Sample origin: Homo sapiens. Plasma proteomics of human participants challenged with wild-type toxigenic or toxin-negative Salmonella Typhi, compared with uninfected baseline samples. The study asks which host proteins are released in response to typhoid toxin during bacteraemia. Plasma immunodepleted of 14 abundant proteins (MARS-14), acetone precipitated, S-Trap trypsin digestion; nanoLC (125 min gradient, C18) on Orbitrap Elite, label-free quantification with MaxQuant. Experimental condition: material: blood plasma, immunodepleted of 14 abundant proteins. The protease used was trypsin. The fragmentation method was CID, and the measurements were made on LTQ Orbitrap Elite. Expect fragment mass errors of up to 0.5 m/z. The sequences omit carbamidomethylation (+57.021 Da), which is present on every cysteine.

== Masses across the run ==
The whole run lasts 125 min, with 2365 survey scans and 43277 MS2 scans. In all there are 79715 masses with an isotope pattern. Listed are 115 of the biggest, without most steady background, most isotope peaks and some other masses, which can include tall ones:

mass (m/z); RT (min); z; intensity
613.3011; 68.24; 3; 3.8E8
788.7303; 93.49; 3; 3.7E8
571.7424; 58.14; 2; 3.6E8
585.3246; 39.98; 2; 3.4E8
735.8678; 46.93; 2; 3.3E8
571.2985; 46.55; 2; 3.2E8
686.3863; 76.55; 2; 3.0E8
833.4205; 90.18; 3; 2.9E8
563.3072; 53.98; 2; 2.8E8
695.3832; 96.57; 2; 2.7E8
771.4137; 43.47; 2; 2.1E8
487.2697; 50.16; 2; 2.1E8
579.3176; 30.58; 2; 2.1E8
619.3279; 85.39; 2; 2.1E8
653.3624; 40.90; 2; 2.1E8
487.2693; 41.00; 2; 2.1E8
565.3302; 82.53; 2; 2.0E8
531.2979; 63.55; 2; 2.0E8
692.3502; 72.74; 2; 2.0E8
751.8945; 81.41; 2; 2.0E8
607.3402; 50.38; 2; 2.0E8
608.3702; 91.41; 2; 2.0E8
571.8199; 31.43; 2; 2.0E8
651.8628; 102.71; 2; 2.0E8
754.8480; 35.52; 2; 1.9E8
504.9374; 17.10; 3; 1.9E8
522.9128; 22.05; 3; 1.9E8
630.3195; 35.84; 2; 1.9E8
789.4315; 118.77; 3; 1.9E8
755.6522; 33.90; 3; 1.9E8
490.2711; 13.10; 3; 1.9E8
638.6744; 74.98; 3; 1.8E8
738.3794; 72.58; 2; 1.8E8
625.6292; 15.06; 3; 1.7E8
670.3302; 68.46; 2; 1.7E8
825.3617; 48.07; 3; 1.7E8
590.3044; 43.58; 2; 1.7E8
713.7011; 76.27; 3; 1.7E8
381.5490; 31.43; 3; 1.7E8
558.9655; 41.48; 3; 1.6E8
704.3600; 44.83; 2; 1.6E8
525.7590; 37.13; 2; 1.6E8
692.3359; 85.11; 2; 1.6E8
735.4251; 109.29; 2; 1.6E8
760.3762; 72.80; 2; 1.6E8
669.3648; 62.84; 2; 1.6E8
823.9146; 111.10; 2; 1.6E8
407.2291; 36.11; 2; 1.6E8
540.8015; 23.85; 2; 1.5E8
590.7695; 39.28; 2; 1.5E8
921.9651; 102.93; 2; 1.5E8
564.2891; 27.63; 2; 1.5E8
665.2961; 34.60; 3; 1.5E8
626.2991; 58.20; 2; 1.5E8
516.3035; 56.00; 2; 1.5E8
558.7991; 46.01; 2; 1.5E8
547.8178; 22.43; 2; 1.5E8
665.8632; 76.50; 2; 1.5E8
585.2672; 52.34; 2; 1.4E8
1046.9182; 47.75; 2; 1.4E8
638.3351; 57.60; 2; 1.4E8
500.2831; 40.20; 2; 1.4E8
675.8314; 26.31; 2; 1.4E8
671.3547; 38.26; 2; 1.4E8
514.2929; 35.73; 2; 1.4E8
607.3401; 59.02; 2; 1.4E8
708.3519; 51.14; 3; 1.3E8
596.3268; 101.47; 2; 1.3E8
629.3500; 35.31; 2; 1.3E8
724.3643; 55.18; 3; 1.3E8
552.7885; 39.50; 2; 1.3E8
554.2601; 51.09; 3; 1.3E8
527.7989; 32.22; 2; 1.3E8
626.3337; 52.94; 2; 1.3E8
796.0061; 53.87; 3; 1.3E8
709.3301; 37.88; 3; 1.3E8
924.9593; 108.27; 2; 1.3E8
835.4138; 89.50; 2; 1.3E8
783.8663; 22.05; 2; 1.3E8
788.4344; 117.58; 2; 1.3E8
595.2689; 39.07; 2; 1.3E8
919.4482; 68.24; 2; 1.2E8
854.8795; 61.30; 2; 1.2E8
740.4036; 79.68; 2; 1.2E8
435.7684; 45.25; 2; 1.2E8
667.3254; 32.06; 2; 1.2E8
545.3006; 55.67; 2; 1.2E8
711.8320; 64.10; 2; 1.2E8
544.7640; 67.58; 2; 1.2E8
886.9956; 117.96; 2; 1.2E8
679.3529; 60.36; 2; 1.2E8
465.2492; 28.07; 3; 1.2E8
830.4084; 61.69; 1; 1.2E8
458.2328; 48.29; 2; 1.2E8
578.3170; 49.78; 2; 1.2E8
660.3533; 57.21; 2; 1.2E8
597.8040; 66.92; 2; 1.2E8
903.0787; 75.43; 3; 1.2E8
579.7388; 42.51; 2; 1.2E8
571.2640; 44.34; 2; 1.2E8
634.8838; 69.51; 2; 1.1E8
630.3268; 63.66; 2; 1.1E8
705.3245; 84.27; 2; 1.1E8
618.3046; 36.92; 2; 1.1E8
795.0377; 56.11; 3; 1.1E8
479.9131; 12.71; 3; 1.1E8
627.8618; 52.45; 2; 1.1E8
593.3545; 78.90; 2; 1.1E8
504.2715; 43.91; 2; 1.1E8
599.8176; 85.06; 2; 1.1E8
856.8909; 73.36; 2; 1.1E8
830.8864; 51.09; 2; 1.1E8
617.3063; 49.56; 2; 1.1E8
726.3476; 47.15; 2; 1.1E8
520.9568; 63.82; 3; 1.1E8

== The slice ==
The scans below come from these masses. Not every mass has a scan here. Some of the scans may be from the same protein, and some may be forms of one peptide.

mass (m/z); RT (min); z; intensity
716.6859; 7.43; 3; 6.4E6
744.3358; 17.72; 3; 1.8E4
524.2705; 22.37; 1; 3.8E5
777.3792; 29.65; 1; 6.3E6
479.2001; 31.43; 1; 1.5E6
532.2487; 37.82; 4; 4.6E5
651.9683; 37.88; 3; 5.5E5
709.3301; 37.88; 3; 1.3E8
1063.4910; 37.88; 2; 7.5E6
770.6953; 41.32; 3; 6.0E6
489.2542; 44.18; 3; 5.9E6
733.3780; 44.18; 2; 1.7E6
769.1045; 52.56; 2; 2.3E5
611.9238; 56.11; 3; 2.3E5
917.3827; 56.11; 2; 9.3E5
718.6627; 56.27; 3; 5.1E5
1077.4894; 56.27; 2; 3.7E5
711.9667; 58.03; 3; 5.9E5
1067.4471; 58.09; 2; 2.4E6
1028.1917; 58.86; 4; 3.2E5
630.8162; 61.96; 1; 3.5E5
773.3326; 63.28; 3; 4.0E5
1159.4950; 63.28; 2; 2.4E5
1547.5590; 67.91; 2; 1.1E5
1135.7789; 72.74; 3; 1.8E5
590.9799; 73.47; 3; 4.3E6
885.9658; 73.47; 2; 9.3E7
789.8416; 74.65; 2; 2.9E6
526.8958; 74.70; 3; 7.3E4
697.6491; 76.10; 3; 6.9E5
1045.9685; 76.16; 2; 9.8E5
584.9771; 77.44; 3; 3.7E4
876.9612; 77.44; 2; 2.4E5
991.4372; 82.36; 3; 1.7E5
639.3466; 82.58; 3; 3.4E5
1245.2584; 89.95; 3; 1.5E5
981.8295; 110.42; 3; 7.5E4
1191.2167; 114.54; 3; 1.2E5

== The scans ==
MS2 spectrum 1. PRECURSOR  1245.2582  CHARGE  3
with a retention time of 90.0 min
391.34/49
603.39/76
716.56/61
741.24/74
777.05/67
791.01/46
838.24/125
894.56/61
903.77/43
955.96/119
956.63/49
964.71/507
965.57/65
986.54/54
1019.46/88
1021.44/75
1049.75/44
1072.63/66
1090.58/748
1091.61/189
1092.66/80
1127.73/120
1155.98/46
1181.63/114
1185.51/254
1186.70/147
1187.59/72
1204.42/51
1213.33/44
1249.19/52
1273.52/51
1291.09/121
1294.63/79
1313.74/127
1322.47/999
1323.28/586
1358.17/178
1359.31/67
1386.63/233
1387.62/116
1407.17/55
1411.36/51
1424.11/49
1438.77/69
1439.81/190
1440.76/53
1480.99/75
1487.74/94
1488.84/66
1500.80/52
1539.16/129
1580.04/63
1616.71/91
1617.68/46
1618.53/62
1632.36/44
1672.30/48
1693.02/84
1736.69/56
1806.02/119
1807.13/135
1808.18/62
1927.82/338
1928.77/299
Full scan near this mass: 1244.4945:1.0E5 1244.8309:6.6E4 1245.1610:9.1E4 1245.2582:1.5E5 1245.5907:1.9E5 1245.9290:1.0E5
Ions assigned: b17-H2O²⁺ at 838.24; b18-H2O²⁺ at 894.56; b18²⁺ at 903.77; y17-H2O²⁺ at 955.96; y17²⁺ at 964.71; b10 at 1019.46; y18²⁺ at 1021.44; b11-H2O at 1072.63; b11 at 1090.58; b11+i at 1091.61; y20²⁺ at 1127.73; y10-H2O at 1185.51; y10-H2O+i at 1186.70; y11-NH3 at 1273.52; y24-H2O²⁺ at 1313.74; y24²⁺ at 1322.47; y25²⁺ at 1358.17; b27-H2O²⁺ or b27-NH3²⁺ at 1386.63; y28²⁺ at 1500.80; b17 at 1693.02; b18 at 1806.02; b18+i at 1807.13
Ranked matches:
1) KCSGTEASVVAPPPVVLLPDVETPSEEDCM[+15.9949]FGN[+0.9840]GK, 40%
2) KCSGTEASVVAPPPVVLLPDVETPSEEDCM[+15.9949]FGNGK selected as M+1, 35%
A deamidated peptide is hard to tell from a heavier isotope of the unmodified one.
Protein: Plasminogen (PLG, P00747), if the peptide is right

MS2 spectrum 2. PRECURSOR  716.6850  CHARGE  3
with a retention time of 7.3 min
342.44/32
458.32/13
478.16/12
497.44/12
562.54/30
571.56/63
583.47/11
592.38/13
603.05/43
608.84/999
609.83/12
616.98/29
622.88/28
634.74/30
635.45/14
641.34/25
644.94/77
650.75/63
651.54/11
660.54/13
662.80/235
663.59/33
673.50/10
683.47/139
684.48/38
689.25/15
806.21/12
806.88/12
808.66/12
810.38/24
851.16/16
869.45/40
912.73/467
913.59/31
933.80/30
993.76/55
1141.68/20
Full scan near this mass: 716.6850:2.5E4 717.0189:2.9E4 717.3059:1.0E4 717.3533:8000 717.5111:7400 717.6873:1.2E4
Ions assigned: b11²⁺ at 616.98; y13²⁺ at 683.47; b8 at 869.45
Ranked matches:
1) LQRLPSSSSEM[+15.9949]GSQDGSPLR, 35%
Protein: Glutathione hydrolase 7 (GGT7, Q9UJ14), if the peptide is right

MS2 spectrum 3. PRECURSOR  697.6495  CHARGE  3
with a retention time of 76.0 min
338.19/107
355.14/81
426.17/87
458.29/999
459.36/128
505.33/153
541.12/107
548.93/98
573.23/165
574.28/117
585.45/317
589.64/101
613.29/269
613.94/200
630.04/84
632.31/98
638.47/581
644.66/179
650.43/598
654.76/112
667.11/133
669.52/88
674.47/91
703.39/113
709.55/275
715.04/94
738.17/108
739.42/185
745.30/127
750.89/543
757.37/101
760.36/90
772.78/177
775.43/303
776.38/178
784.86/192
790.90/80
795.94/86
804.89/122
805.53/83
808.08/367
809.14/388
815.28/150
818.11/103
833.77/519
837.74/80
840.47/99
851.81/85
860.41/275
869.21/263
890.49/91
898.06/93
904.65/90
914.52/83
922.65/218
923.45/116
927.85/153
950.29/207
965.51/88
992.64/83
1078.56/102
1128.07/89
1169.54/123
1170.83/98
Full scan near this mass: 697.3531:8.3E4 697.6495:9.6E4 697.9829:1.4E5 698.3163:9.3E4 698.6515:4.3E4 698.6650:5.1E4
Ions assigned: b3 at 355.14; b4 at 426.17; y4 at 458.29; y4+i at 459.36; b9²⁺ at 505.33; b5 at 541.12; y5 at 573.23; b10²⁺ at 585.45; y6 or y11-H2O²⁺ at 674.47; b12²⁺ at 709.55; b13-H2O²⁺ at 750.89; y7-H2O at 757.37; y7 at 775.43; y7+i at 776.38; y14²⁺ at 833.77; y15²⁺ at 869.21; y8 at 922.65; y8+i at 923.45; b10 at 1169.54
Ranked matches:
1) [+27.9949]-NPDADKGPWCFTTDPSVR, 85%
Protein: Plasminogen (PLG, P00747)

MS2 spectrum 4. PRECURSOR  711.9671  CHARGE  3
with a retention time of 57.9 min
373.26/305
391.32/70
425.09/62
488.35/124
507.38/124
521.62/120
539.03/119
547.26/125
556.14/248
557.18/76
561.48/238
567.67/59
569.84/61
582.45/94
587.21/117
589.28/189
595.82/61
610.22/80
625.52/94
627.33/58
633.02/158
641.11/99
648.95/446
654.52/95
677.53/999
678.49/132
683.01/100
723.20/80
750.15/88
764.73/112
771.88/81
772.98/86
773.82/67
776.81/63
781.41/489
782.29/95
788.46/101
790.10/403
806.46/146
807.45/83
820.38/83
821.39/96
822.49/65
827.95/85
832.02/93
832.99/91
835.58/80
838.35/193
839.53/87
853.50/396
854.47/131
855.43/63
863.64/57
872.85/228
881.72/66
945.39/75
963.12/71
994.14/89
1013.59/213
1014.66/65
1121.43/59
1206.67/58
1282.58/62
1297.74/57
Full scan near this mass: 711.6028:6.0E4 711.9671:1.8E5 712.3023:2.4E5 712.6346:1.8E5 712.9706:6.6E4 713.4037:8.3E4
Ions assigned: y3 at 373.26; y4 at 488.35; y8²⁺ at 507.38; b5 at 556.14; b5+i at 557.18; b10²⁺ at 561.48; y5 at 589.28; y10²⁺ at 648.95; y11²⁺ at 677.53; b12²⁺ at 723.20; b7 at 781.41; b7+i at 782.29; y13²⁺ at 790.10; b8-H2O at 820.38; b8-NH3 at 821.39; b8-NH3+i at 822.49; b8 at 838.35; b8+i at 839.53; y7 at 853.50; y7+i at 854.47; y8 at 1013.59; y8+i at 1014.66; b10 at 1121.43
Ranked matches:
1) NPDNDPQGPWCYTTDPEK, 90%
Protein: Plasminogen (PLG, P00747)

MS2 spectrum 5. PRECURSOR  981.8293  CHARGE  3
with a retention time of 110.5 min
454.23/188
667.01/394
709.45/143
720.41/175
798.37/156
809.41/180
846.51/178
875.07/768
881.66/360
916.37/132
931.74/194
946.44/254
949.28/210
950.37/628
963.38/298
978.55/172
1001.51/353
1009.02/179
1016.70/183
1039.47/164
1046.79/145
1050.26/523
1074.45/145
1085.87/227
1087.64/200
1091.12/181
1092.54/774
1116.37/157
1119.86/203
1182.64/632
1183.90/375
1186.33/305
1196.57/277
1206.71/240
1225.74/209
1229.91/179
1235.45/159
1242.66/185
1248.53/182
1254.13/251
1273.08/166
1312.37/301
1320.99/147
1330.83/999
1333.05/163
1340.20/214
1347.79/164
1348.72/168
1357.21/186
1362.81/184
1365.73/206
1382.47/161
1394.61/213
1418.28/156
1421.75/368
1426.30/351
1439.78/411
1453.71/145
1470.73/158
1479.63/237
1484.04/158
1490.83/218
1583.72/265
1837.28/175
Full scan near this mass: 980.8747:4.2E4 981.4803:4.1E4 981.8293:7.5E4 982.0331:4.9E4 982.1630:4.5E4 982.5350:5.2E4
Ions assigned: y4-NH3 at 454.23; y13²⁺ at 709.45; y15²⁺ at 809.41; y16²⁺ at 875.07; b18²⁺ at 916.37; y19²⁺ at 1046.79; b21²⁺ at 1087.64; y12 or y25²⁺ at 1330.83; y26²⁺ or b14-H2O at 1394.61
Ranked matches:
1) GPKAEVTAPDVEMSLSSMEVDVQAPRAK selected as M+1, 60%
Protein: Protein AHNAK2 (AHNAK2, Q8IVF2), if the peptide is right

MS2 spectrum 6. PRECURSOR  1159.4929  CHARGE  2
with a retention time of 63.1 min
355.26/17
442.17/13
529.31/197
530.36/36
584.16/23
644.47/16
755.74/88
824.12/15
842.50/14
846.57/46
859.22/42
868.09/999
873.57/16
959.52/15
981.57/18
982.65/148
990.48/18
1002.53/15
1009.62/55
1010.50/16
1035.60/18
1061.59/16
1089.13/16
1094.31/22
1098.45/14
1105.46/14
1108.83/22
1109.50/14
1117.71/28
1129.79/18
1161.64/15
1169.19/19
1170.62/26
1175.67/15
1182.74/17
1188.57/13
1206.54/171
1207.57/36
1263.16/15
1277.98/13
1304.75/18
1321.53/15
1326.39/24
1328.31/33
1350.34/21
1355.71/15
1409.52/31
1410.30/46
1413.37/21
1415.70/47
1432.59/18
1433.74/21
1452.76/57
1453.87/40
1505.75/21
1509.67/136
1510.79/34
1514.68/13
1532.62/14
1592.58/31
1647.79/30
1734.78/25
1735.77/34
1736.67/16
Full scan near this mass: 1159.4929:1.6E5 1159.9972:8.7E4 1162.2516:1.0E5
Ions assigned: y4 at 529.31; y4+i at 530.36; b5 at 584.16; y12²⁺ at 755.74; y7 at 846.57; y14²⁺ at 868.09; y16²⁺ at 982.65; y8 at 1009.62; y8+i at 1010.50; y11 at 1452.76; y11+i at 1453.87; y12 at 1509.67; y12+i at 1510.79; y14 at 1734.78
Ranked matches:
1) [+27.9949]-NPDNDPQGPWCYTTDPEKR, 85%
Protein: Plasminogen (PLG, P00747)

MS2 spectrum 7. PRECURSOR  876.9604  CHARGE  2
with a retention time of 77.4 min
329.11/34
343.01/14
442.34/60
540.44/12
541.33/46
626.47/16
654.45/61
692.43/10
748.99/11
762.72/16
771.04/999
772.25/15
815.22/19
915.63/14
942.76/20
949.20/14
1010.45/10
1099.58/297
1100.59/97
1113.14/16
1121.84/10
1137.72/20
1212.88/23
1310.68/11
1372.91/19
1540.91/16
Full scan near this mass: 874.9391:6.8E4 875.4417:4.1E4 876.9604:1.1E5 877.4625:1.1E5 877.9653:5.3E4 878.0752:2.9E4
Ions assigned: y4 at 442.34; b6 at 654.45; y14²⁺ at 771.04; y10 at 1099.58; y10+i at 1100.59
Ranked matches:
1) VIPACLPSPNYVVAD[-18.0106]R, 85%
Protein: Plasminogen (PLG, P00747)

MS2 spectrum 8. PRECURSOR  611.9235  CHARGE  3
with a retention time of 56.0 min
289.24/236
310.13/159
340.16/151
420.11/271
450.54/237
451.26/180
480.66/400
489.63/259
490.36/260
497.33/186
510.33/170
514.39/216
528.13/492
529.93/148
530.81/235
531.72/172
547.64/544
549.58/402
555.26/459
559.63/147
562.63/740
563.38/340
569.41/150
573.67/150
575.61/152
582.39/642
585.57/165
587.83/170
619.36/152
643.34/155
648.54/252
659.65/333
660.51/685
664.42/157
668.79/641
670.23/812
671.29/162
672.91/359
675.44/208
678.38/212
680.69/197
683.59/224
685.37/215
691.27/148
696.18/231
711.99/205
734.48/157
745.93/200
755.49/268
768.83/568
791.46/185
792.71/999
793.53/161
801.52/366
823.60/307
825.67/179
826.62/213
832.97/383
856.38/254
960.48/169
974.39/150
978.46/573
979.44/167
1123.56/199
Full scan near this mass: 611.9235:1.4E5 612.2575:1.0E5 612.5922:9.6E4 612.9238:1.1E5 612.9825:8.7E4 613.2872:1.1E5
Ions assigned: y3 at 340.16; y4-NH3 at 451.26; b9²⁺ at 489.63; y9²⁺ at 528.13; y5 at 555.26; b6 at 619.36; y6 at 670.23; y6+i at 671.29; y11²⁺ at 672.91; b14²⁺ at 791.46; y14²⁺ at 801.52; y7 at 856.38; b9 at 978.46; b9+i at 979.44
Ranked matches:
1) TMSGLECQAWDSQSPH, 99%
Protein: Plasminogen (PLG, P00747)

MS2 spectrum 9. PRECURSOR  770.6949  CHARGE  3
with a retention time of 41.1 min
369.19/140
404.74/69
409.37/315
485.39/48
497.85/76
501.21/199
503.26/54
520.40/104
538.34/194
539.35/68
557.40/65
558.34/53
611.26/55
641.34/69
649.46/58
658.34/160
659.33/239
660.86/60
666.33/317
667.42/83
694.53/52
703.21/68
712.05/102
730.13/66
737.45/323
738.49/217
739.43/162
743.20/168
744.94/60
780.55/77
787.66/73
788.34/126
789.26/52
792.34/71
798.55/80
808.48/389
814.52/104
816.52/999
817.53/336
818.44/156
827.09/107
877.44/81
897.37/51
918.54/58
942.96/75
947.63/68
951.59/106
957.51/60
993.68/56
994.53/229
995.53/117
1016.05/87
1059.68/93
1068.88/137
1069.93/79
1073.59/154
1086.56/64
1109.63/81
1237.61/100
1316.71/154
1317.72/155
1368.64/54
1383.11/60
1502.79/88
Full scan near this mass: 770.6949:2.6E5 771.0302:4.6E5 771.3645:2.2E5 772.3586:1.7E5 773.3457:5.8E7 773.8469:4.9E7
Ions assigned: y6²⁺ at 369.19; y7²⁺ at 404.74; y3 at 409.37; y8²⁺ at 497.85; y4-H2O at 520.40; y4 at 538.34; b5 at 557.40; b6-NH3 at 641.34; y5-NH3 at 649.46; b6 at 658.34; y5 at 666.33; y5+i at 667.42; y6 at 737.45; b14²⁺ at 787.66; y13²⁺ or b8-H2O at 798.55; y7 at 808.48; b8 at 816.52; b8+i at 817.53; y14²⁺ at 827.09; y15²⁺ at 877.44; b17²⁺ at 951.59; y8 at 994.53; y8+i at 995.53; b19-H2O²⁺ at 1059.68; b19²⁺ at 1068.88; b10 at 1073.59; y9 at 1109.63; y10 at 1237.61; b12 at 1316.71; b12+i at 1317.72; b13 at 1502.79
Ranked matches:
1) [+27.9949]-RATTVTGTPCQDWAAQEPHR, 85%
Protein: Plasminogen (PLG, P00747)

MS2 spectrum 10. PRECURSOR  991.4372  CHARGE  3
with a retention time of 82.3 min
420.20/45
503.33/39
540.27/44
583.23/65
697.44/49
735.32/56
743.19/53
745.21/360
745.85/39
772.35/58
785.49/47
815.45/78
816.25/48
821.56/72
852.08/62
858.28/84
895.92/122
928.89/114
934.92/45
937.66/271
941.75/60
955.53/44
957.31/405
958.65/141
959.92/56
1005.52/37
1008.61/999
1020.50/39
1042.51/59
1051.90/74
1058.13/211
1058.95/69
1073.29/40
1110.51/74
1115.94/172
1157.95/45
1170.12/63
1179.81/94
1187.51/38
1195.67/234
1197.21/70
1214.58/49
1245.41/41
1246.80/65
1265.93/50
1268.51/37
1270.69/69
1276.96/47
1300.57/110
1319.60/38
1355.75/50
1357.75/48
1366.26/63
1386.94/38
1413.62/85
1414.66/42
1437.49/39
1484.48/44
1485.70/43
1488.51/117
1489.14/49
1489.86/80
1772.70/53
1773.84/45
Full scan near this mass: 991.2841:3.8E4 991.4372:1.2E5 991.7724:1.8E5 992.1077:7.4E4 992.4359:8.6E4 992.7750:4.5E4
Ions assigned: b3 at 420.20; b4 at 583.23; y6 at 697.44; b5 at 743.19; y13²⁺ at 745.21; b6 at 858.28; y16²⁺ at 895.92; b7 at 957.31; y17²⁺ at 959.92; y18²⁺ at 1008.61; y9 at 1042.51; y19²⁺ at 1058.13; y20²⁺ at 1115.94; y21²⁺ at 1195.67; y22²⁺ at 1276.96; b22²⁺ at 1300.57; b11 or b24²⁺ at 1413.62; b12 at 1484.48; y13 at 1488.51
Ranked matches:
1) [+27.9949]-LYDYCDVPQCAAPSFDCGKPQVEPK, 90%
Protein: Plasminogen (PLG, P00747)

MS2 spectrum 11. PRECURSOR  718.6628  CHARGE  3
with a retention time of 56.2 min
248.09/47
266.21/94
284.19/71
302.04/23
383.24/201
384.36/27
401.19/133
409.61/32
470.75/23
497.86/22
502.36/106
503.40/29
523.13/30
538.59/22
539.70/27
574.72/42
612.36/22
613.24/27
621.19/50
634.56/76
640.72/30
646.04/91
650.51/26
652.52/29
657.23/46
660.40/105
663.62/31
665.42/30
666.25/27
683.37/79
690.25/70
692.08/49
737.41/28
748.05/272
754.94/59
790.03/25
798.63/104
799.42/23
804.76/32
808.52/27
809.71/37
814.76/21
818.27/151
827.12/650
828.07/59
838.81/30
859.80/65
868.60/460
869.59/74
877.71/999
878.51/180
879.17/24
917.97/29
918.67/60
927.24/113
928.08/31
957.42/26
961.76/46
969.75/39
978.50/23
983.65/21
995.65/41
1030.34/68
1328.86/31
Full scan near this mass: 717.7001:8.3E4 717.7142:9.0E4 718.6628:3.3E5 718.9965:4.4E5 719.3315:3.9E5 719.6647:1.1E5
Relative to scan 9, the neutral mass is about 156.10 Da lighter. Recurring here: scan 9's y6, y7, y14²⁺ and y15²⁺. Shifted by that mass: scan 9's b5 to 401.19 (b4 here), b6 to 502.36 (b5 here), b8 to 660.40 (b7 here).
Ions assigned: b3-H2O at 284.19; b4-H2O at 383.24; b4-H2O+i at 384.36; b4 at 401.19; b5 at 502.36; b5+i at 503.40; y17-H2O³⁺ at 646.04; b7 at 660.40; y6 at 737.41; y12²⁺ at 748.05; y13²⁺ at 798.63; y7 at 808.52; y14-H2O²⁺ or y14-NH3²⁺ at 818.27; y14²⁺ at 827.12; y15-H2O²⁺ at 868.60; y15²⁺ at 877.71; y16²⁺ at 927.24
Ranked matches:
1) [+27.9949]-ATTVTGTPCQDWAAQEPHR, 85%
Protein: Plasminogen (PLG, P00747)

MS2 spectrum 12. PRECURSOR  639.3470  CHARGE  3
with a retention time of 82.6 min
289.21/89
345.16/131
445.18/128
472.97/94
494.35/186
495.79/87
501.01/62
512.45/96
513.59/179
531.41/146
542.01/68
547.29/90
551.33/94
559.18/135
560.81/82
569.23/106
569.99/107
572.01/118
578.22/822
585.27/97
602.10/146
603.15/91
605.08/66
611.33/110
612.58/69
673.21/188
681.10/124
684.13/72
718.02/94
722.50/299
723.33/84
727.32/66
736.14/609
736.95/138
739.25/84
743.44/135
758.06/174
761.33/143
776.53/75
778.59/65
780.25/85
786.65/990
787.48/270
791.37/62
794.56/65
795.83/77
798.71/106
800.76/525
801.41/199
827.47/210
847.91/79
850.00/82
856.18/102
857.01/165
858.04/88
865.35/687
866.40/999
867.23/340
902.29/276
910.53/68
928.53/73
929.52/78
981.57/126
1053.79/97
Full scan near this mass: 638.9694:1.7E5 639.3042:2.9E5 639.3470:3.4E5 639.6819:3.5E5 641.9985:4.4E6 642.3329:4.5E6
Ions assigned: b3 at 345.16; y5-H2O at 494.35; y5 at 512.45; y16³⁺ at 578.22; y6 at 611.33; y12²⁺ at 673.21; y13²⁺ at 722.50; y14²⁺ at 758.06; y15²⁺ at 786.65; y16²⁺ at 866.40; y17²⁺ at 902.29; y9 at 981.57
Ranked matches:
1) LACGAVLIHPSWVLTAAH, 99%
Protein: Vitamin K-dependent protein C (PROC, P04070)

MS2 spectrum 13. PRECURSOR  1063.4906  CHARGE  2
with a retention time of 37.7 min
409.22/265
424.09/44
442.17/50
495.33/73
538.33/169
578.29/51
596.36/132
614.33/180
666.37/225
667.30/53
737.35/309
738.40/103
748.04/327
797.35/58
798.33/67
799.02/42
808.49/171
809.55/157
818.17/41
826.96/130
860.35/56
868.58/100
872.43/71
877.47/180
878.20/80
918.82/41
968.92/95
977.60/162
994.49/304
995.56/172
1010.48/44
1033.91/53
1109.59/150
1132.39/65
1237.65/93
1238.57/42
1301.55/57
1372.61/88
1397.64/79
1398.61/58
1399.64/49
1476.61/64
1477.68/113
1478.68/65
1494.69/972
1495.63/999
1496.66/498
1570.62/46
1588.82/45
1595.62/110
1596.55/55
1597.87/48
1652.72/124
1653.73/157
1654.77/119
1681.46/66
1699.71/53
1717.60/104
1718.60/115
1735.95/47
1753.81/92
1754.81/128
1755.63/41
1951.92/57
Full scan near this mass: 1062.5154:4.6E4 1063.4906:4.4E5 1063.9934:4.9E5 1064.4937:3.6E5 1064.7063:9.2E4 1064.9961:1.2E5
Compared with scan 11, the neutral mass is about 28.00 Da lighter. Shared peaks include that scan's y6, y7, y12²⁺, y13²⁺, y14²⁺ and y15²⁺.
Ions assigned: y3 at 409.22; y4 at 538.33; b7-H2O at 614.33; y5 at 666.37; y5+i at 667.30; y6 at 737.35; y6+i at 738.40; y12²⁺ at 748.04; y13²⁺ at 798.33; y7 at 808.49; y14²⁺ at 826.96; y15-H2O²⁺ at 868.58; b9-NH3 at 872.43; y15²⁺ at 877.47; y17²⁺ at 977.60; y8 at 994.49; y8+i at 995.56; y9 at 1109.59; b11 at 1132.39; y10 at 1237.65; y10+i at 1238.57; b12-NH3 at 1301.55; b13-NH3 at 1372.61; y11 at 1397.64; y11+i at 1398.61; y12-H2O at 1476.61; y12-NH3 at 1477.68; y12-NH3+i at 1478.68; y12 at 1494.69; y12+i at 1495.63; b15-H2O at 1570.62; b15 at 1588.82; y13 at 1595.62; y13+i at 1596.55; y14 at 1652.72; y14+i at 1653.73; b16-H2O at 1699.71; y15 at 1753.81; b18 at 1951.92
Ranked matches:
1) ATTVTGTPCQDWAAQEPHR, 99%
Protein: Plasminogen (PLG, P00747)

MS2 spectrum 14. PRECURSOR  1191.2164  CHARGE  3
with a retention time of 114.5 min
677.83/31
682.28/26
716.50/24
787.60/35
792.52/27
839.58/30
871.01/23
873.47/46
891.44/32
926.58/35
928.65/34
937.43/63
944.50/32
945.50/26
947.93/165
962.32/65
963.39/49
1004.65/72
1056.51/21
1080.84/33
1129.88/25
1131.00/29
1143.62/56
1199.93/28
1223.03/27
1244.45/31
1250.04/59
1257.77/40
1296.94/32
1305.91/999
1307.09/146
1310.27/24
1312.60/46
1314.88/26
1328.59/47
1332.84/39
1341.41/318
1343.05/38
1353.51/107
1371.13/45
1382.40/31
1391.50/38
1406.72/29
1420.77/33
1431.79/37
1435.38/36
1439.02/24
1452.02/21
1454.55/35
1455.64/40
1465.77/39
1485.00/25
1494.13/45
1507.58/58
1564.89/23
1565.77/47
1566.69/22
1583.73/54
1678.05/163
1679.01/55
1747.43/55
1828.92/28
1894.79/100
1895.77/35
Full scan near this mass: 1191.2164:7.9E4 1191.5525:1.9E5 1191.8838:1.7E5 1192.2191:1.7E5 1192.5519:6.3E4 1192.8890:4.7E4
Ions assigned: b17²⁺ at 839.58; b9-H2O at 873.47; b9 at 891.44; b10-H2O at 944.50; y17²⁺ at 947.93; b10 at 962.32; b10+i at 963.39; y18²⁺ at 1004.65; y24²⁺ at 1305.91; y25²⁺ at 1341.41; y12 at 1353.51; y13 at 1454.55; y13+i at 1455.64; b16 at 1564.89; b17 at 1678.05; b17+i at 1679.01; y17 at 1894.79; y17+i at 1895.77
Ranked matches:
1) CSGTEASVVAPPPVVLLPDVETPSEEDCMFGN[-17.0265]GK, 30%
Protein: Plasminogen (PLG, P00747), if the peptide is right

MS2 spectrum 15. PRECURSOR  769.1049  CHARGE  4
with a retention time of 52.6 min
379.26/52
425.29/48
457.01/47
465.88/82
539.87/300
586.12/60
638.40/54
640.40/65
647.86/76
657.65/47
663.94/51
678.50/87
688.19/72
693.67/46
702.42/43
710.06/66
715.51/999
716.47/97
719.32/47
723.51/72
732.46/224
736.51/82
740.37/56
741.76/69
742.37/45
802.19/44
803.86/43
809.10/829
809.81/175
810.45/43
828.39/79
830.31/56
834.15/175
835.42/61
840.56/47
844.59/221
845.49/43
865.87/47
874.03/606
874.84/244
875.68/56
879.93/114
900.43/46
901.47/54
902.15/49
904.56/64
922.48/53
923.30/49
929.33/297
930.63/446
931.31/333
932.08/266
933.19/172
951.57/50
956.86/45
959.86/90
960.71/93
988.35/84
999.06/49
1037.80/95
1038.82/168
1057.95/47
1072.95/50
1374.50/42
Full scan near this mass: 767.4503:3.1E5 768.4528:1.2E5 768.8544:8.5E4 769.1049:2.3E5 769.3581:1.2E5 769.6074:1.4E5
Ions assigned: y14³⁺ at 539.87; y19³⁺ or b5 at 715.51; y14²⁺ at 809.10; b6 at 830.31; y15²⁺ at 844.59; y16²⁺ at 879.93; b7 at 929.33; y17²⁺ at 959.86
Ranked matches:
1) LYDYCDVPQCAAPSFDCGKPQVEPKK selected as M+1, 90%
Protein: Plasminogen (PLG, P00747)

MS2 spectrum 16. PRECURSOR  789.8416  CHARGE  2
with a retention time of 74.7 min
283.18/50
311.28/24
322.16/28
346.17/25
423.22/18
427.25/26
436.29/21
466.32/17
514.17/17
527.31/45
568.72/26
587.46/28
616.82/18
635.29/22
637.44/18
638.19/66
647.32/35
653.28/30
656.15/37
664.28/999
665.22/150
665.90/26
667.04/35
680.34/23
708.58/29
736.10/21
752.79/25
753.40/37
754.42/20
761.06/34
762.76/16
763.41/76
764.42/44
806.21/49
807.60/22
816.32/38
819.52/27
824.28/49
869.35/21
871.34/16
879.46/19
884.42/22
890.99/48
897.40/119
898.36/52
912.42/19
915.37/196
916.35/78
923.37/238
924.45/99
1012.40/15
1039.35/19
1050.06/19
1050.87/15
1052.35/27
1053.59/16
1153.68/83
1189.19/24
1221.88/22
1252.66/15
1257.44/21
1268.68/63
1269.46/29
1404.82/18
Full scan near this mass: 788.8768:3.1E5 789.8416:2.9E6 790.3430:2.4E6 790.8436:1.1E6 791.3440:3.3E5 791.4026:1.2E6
Ions assigned: a2 at 283.18; b2 at 311.28; y2 at 322.16; y3 at 436.29; b4 at 527.31; b5-H2O at 638.19; y5-NH3 at 647.32; b5 at 656.15; y5 at 664.28; y5+i at 665.22; y6 at 763.41; y6+i at 764.42; b6 at 816.32; b7-H2O at 897.40; b7-H2O+i at 898.36; b7 at 915.37; b7+i at 916.35; y7 at 923.37; y7+i at 924.45; b8 at 1012.40; y8 at 1052.35; y9 at 1153.68; b10 at 1257.44; y10 at 1268.68
Ranked matches:
1) YFDTECVPMNFR, 99%
Protein: Protein Z-dependent protease inhibitor (SERPINA10, Q9UK55)

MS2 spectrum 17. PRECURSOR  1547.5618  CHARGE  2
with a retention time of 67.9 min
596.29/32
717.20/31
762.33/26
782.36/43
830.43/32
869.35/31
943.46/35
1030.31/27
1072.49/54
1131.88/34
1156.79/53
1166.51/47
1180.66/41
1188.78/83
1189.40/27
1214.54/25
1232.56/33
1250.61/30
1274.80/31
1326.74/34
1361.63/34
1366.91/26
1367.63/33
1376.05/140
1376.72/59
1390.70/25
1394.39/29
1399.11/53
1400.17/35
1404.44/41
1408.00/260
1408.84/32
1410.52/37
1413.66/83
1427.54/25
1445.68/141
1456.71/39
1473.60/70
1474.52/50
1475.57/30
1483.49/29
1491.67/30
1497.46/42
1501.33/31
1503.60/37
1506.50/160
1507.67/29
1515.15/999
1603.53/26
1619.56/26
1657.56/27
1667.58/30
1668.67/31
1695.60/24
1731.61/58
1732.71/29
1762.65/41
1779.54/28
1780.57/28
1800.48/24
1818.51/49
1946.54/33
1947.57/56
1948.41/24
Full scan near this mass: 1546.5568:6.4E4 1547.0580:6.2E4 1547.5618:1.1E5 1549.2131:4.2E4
Ions assigned: y5 at 596.29; b5 at 717.20; y7 at 782.36; b6 at 830.43; y8 at 869.35; b7 at 943.46; b8 at 1072.49; y10 at 1166.51; y19²⁺ at 1188.78; b9-H2O at 1214.54; b9 at 1232.56; b10 at 1361.63; y22²⁺ at 1408.00; b12 at 1619.56; y14 at 1731.61; y14+i at 1732.71; b13 at 1779.54; b13+i at 1780.57
Ranked matches:
1) YDYCDILECEEECM[+15.9949]HCSGENYDGK selected as M+2, 99%
Protein: Plasminogen (PLG, P00747)

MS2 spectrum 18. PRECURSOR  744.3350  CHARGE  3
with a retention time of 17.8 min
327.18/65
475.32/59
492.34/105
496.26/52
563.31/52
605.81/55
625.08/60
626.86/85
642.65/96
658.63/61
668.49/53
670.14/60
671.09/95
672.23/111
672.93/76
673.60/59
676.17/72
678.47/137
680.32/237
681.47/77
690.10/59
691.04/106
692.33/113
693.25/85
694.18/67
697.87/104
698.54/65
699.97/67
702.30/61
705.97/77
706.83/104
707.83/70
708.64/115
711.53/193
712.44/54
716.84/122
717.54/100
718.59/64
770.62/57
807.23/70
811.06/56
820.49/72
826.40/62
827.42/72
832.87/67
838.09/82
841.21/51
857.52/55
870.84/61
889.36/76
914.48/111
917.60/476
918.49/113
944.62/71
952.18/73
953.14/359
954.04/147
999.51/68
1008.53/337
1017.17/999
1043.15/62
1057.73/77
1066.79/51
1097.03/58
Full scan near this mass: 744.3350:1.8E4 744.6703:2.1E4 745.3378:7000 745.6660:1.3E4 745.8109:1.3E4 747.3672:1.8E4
Ions assigned: b3 at 327.18; y4 at 492.34; y5 at 563.31; y17³⁺ at 678.47; y6 at 692.33; y18³⁺ at 711.53; y7 at 820.49; y15²⁺ at 917.60; y16²⁺ at 953.14; y17²⁺ at 1017.17; b18²⁺ at 1043.15
Ranked matches:
1) VVQAPK[+27.9949]EEEEDEQEASEEK, 40%
Protein: Protein Z-dependent protease inhibitor (SERPINA10, Q9UK55), if the peptide is right

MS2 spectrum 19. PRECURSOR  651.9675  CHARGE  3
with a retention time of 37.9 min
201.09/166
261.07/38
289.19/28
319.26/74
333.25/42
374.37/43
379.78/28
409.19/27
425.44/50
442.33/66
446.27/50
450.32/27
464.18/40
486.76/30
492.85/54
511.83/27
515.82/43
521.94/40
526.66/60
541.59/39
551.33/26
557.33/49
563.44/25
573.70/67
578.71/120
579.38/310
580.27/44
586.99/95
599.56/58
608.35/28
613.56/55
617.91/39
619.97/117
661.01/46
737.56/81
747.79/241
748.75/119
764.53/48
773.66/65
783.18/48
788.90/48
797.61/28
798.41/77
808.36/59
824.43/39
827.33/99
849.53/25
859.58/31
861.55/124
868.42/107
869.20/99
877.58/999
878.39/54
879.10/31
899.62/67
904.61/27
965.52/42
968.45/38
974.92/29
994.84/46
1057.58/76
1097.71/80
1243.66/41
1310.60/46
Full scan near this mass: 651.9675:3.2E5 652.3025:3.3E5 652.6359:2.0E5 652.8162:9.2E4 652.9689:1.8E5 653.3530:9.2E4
Against scan 13, the neutral mass is about 172.09 Da lighter. The two peak together, so the shorter may have broken off the longer in the ion source. Shared peaks include scan 13's y3, y6, y7, y12²⁺, y13²⁺ and y15²⁺.
Ions assigned: b2 at 201.09; y3 at 409.19; b6 at 557.33; b10²⁺ at 573.70; y15-H2O³⁺ at 579.38; y6 at 737.56; y12²⁺ at 747.79; y13²⁺ at 798.41; y7 at 808.36; y14²⁺ or b8-H2O at 827.33; y15-H2O²⁺ at 868.42; y15²⁺ at 877.58
Ranked matches:
1) TVTGTPCQDWAAQEPHR, 99%
Protein: Plasminogen (PLG, P00747)

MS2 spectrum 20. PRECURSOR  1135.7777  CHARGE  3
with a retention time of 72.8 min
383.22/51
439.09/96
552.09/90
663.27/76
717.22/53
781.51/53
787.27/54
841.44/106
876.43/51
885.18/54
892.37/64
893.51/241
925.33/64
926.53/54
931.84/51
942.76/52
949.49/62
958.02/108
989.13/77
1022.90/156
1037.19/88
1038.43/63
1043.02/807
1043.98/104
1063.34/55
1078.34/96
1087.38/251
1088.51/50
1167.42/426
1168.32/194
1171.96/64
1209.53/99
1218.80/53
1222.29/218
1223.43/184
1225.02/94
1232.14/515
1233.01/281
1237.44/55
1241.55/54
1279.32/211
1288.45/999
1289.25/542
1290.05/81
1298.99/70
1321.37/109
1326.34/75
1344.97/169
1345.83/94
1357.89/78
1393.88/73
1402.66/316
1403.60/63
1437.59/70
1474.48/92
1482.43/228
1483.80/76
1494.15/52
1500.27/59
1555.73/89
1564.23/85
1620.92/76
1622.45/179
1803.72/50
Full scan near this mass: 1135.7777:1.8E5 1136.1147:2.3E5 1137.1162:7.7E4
Ions assigned: b5 at 717.22; y16-H2O²⁺ at 949.49; y17²⁺ at 1022.90; y25³⁺ at 1043.02; y18-H2O²⁺ at 1078.34; y18²⁺ or b26³⁺ at 1087.38; y19²⁺ at 1167.42; y20²⁺ at 1232.14; y21²⁺ at 1288.45; y22²⁺ at 1344.97; y23²⁺ at 1402.66; b22²⁺ at 1437.59; y24²⁺ at 1482.43; y25²⁺ at 1564.23
Ranked matches:
1) YDYCDILECEEECMHCSGEN[+0.9840]YDGKISK, 35%
Protein: Plasminogen (PLG, P00747), if the peptide is right

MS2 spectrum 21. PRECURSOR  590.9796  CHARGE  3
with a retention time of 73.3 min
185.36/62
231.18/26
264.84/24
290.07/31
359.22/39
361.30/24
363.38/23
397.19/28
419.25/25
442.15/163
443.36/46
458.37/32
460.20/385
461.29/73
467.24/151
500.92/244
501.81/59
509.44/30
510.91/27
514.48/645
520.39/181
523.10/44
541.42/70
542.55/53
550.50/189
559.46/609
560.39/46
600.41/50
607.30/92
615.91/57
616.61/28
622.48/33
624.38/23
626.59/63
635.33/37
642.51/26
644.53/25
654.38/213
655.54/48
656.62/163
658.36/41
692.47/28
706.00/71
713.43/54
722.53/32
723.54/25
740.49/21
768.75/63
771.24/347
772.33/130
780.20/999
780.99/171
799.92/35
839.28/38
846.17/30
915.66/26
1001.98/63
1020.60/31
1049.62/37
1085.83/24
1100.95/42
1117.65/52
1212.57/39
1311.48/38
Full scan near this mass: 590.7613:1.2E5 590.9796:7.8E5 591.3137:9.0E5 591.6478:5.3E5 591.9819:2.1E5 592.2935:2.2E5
Relative to scan 7, the neutral mass is about 18.01 Da heavier. Recurring here: that scan's b6. Shifted by that mass, divided by the ion's charge: that scan's y4 to 460.20, y10 to 1117.65, y14²⁺ to 780.20.
Ions assigned: a2 at 185.36; y2 at 290.07; y3 at 361.30; b4-H2O at 363.38; y4-H2O at 442.15; y4 at 460.20; y4+i at 461.29; y8²⁺ at 467.24; y9²⁺ at 510.91; y10-H2O²⁺ at 550.50; y5 or y10²⁺ at 559.46; y11²⁺ at 615.91; b6 at 654.38; b6+i at 655.54; b12²⁺ at 656.62; b13²⁺ at 706.00; y14²⁺ at 780.20; y9 at 1020.60; b10 at 1049.62; y10 at 1117.65; b11 at 1212.57
Ranked matches:
1) VIPACLPSPNYVVADR, 99%
Protein: Plasminogen (PLG, P00747)

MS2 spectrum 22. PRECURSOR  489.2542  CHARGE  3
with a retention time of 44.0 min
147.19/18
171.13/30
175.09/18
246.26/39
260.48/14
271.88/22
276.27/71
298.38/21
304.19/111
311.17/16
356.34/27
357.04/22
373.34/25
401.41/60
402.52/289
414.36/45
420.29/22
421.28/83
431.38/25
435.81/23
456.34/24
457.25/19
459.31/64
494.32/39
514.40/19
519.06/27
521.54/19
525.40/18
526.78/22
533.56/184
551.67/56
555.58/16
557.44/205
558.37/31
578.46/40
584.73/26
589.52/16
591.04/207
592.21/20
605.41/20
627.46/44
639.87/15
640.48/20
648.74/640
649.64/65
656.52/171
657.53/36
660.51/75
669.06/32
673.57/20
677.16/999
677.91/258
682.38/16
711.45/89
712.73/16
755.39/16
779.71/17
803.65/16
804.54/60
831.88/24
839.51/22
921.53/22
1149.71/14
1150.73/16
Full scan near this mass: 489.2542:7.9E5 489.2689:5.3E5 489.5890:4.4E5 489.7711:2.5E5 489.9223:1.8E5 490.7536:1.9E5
Ions assigned: b2 at 171.13; y2 at 246.26; y5²⁺ at 276.27; y4 at 414.36; y7²⁺ at 420.29; b9²⁺ at 526.78; y9²⁺ at 533.56; y10²⁺ at 591.04; b6 at 627.46; y11²⁺ at 648.74; b12²⁺ at 660.51; y12²⁺ at 677.16; y6 at 711.45; y7 at 839.51
Ranked matches:
1) LGDDLLQCHPAVK, 99%
Protein: Vitamin K-dependent protein C (PROC, P04070)

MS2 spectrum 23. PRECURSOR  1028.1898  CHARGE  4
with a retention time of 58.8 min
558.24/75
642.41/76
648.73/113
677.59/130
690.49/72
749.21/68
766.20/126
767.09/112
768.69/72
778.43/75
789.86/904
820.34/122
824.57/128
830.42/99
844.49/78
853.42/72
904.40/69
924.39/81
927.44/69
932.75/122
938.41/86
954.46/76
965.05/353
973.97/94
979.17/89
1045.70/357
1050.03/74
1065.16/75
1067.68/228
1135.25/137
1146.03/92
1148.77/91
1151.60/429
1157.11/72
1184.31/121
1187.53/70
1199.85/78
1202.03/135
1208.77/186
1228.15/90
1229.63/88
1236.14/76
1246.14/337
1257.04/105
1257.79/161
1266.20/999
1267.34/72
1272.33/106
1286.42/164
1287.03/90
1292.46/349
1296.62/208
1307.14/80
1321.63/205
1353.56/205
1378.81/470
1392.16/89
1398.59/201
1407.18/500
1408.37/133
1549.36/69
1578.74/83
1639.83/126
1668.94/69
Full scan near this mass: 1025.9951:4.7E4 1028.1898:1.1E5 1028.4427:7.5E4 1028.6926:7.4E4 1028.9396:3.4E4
Ions assigned: y10²⁺ at 648.73; y11²⁺ at 677.59; y6 at 690.49; y13²⁺ at 789.86; b15²⁺ at 830.42; b22³⁺ at 844.49; y7 at 853.42; y15²⁺ at 904.40; b25³⁺ at 938.41; b9 at 954.46; b18²⁺ at 1045.70; y18²⁺ at 1067.68; b20²⁺ at 1151.60; y29³⁺ at 1157.11; b21²⁺ at 1208.77; b32³⁺ at 1246.14; b22-H2O²⁺ at 1257.04; b22²⁺ at 1266.20; y33³⁺ at 1292.46; y10 at 1296.62; y21²⁺ at 1307.14; y34³⁺ or b34³⁺ at 1321.63; y11 at 1353.56; b24²⁺ at 1378.81; b25²⁺ at 1407.18; y13 at 1578.74
Ranked matches:
1) FSPATHPSEGLEENYCRNPDNDPQGPWCYTTDPEK selected as M+1, 75%
2) FSPATHPSEGLEENYCRN[+0.9840]PDNDPQGPWCYTTDPEK, 5%
A deamidated peptide is hard to tell from a heavier isotope of the unmodified one.
Protein: Plasminogen (PLG, P00747), if the peptide is right

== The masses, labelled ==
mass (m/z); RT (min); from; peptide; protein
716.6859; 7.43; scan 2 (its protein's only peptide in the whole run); LQRLPSSSSEM[+15.9949]GSQDGSPLR (only a guess); GGT7, if the peptide is right (rests on one peptide)
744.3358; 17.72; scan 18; VVQAPK[+27.9949]EEEEDEQEASEEK (only a guess); SERPINA10, if the peptide is right
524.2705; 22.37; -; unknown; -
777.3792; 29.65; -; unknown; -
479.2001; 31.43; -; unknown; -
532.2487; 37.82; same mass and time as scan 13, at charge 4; ATTVTGTPCQDWAAQEPHR; PLG
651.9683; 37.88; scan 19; TVTGTPCQDWAAQEPHR; PLG
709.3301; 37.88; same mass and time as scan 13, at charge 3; ATTVTGTPCQDWAAQEPHR; PLG
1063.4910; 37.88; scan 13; ATTVTGTPCQDWAAQEPHR; PLG
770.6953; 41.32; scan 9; [+27.9949]-RATTVTGTPCQDWAAQEPHR; PLG
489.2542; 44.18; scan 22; LGDDLLQCHPAVK; PROC
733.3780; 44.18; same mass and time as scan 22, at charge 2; LGDDLLQCHPAVK; PROC
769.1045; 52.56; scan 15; LYDYCDVPQCAAPSFDCGKPQVEPKK selected as M+1; PLG
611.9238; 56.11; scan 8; TMSGLECQAWDSQSPH; PLG
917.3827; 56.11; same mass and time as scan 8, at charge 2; TMSGLECQAWDSQSPH; PLG
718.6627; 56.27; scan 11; [+27.9949]-ATTVTGTPCQDWAAQEPHR; PLG
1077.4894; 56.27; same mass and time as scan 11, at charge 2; [+27.9949]-ATTVTGTPCQDWAAQEPHR; PLG
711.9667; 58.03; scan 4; NPDNDPQGPWCYTTDPEK; PLG
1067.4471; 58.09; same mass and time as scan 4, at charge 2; NPDNDPQGPWCYTTDPEK; PLG
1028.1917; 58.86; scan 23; FSPATHPSEGLEENYCRNPDNDPQGPWCYTTDPEK selected as M+1 (uncertain); PLG, if the peptide is right
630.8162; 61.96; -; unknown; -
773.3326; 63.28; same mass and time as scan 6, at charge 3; [+27.9949]-NPDNDPQGPWCYTTDPEKR; PLG
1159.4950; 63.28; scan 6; [+27.9949]-NPDNDPQGPWCYTTDPEKR; PLG
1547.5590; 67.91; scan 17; YDYCDILECEEECM[+15.9949]HCSGENYDGK selected as M+2; PLG
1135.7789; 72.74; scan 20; YDYCDILECEEECMHCSGEN[+0.9840]YDGKISK (only a guess); PLG, if the peptide is right
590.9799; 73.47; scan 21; VIPACLPSPNYVVADR; PLG
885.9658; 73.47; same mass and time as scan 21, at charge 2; VIPACLPSPNYVVADR; PLG
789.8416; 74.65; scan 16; YFDTECVPMNFR; SERPINA10
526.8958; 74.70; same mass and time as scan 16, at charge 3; YFDTECVPMNFR; SERPINA10
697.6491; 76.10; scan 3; [+27.9949]-NPDADKGPWCFTTDPSVR; PLG
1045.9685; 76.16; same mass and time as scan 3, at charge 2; [+27.9949]-NPDADKGPWCFTTDPSVR; PLG
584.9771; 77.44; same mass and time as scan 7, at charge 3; VIPACLPSPNYVVAD[-18.0106]R; PLG
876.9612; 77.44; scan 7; VIPACLPSPNYVVAD[-18.0106]R; PLG
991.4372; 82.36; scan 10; [+27.9949]-LYDYCDVPQCAAPSFDCGKPQVEPK; PLG
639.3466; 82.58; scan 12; LACGAVLIHPSWVLTAAH; PROC
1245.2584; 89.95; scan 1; KCSGTEASVVAPPPVVLLPDVETPSEEDCM[+15.9949]FGN[+0.9840]GK (only a guess); PLG, if the peptide is right
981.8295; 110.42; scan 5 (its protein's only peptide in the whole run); GPKAEVTAPDVEMSLSSMEVDVQAPRAK selected as M+1 (uncertain); AHNAK2, if the peptide is right (rests on one peptide)
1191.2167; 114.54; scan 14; CSGTEASVVAPPPVVLLPDVETPSEEDCMFGN[-17.0265]GK (only a guess); PLG, if the peptide is right

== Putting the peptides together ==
- Scans 3, 4, 6, 7, 8, 9, 10, 11, 13, 15, 17, 19 and 21: 11 peptides of Plasminogen (PLG, P00747). These scans cover residues 154-196, 200-215, 428-445, 493-512, 551-576 and 681-696 of its 810 residues. Scans 1, 14, 20 and 23 may belong here too.
- Scans 12 and 22: 2 peptides of Vitamin K-dependent protein C (PROC, P04070). These scans cover residues 168-180 and 236-253 of its 461 residues.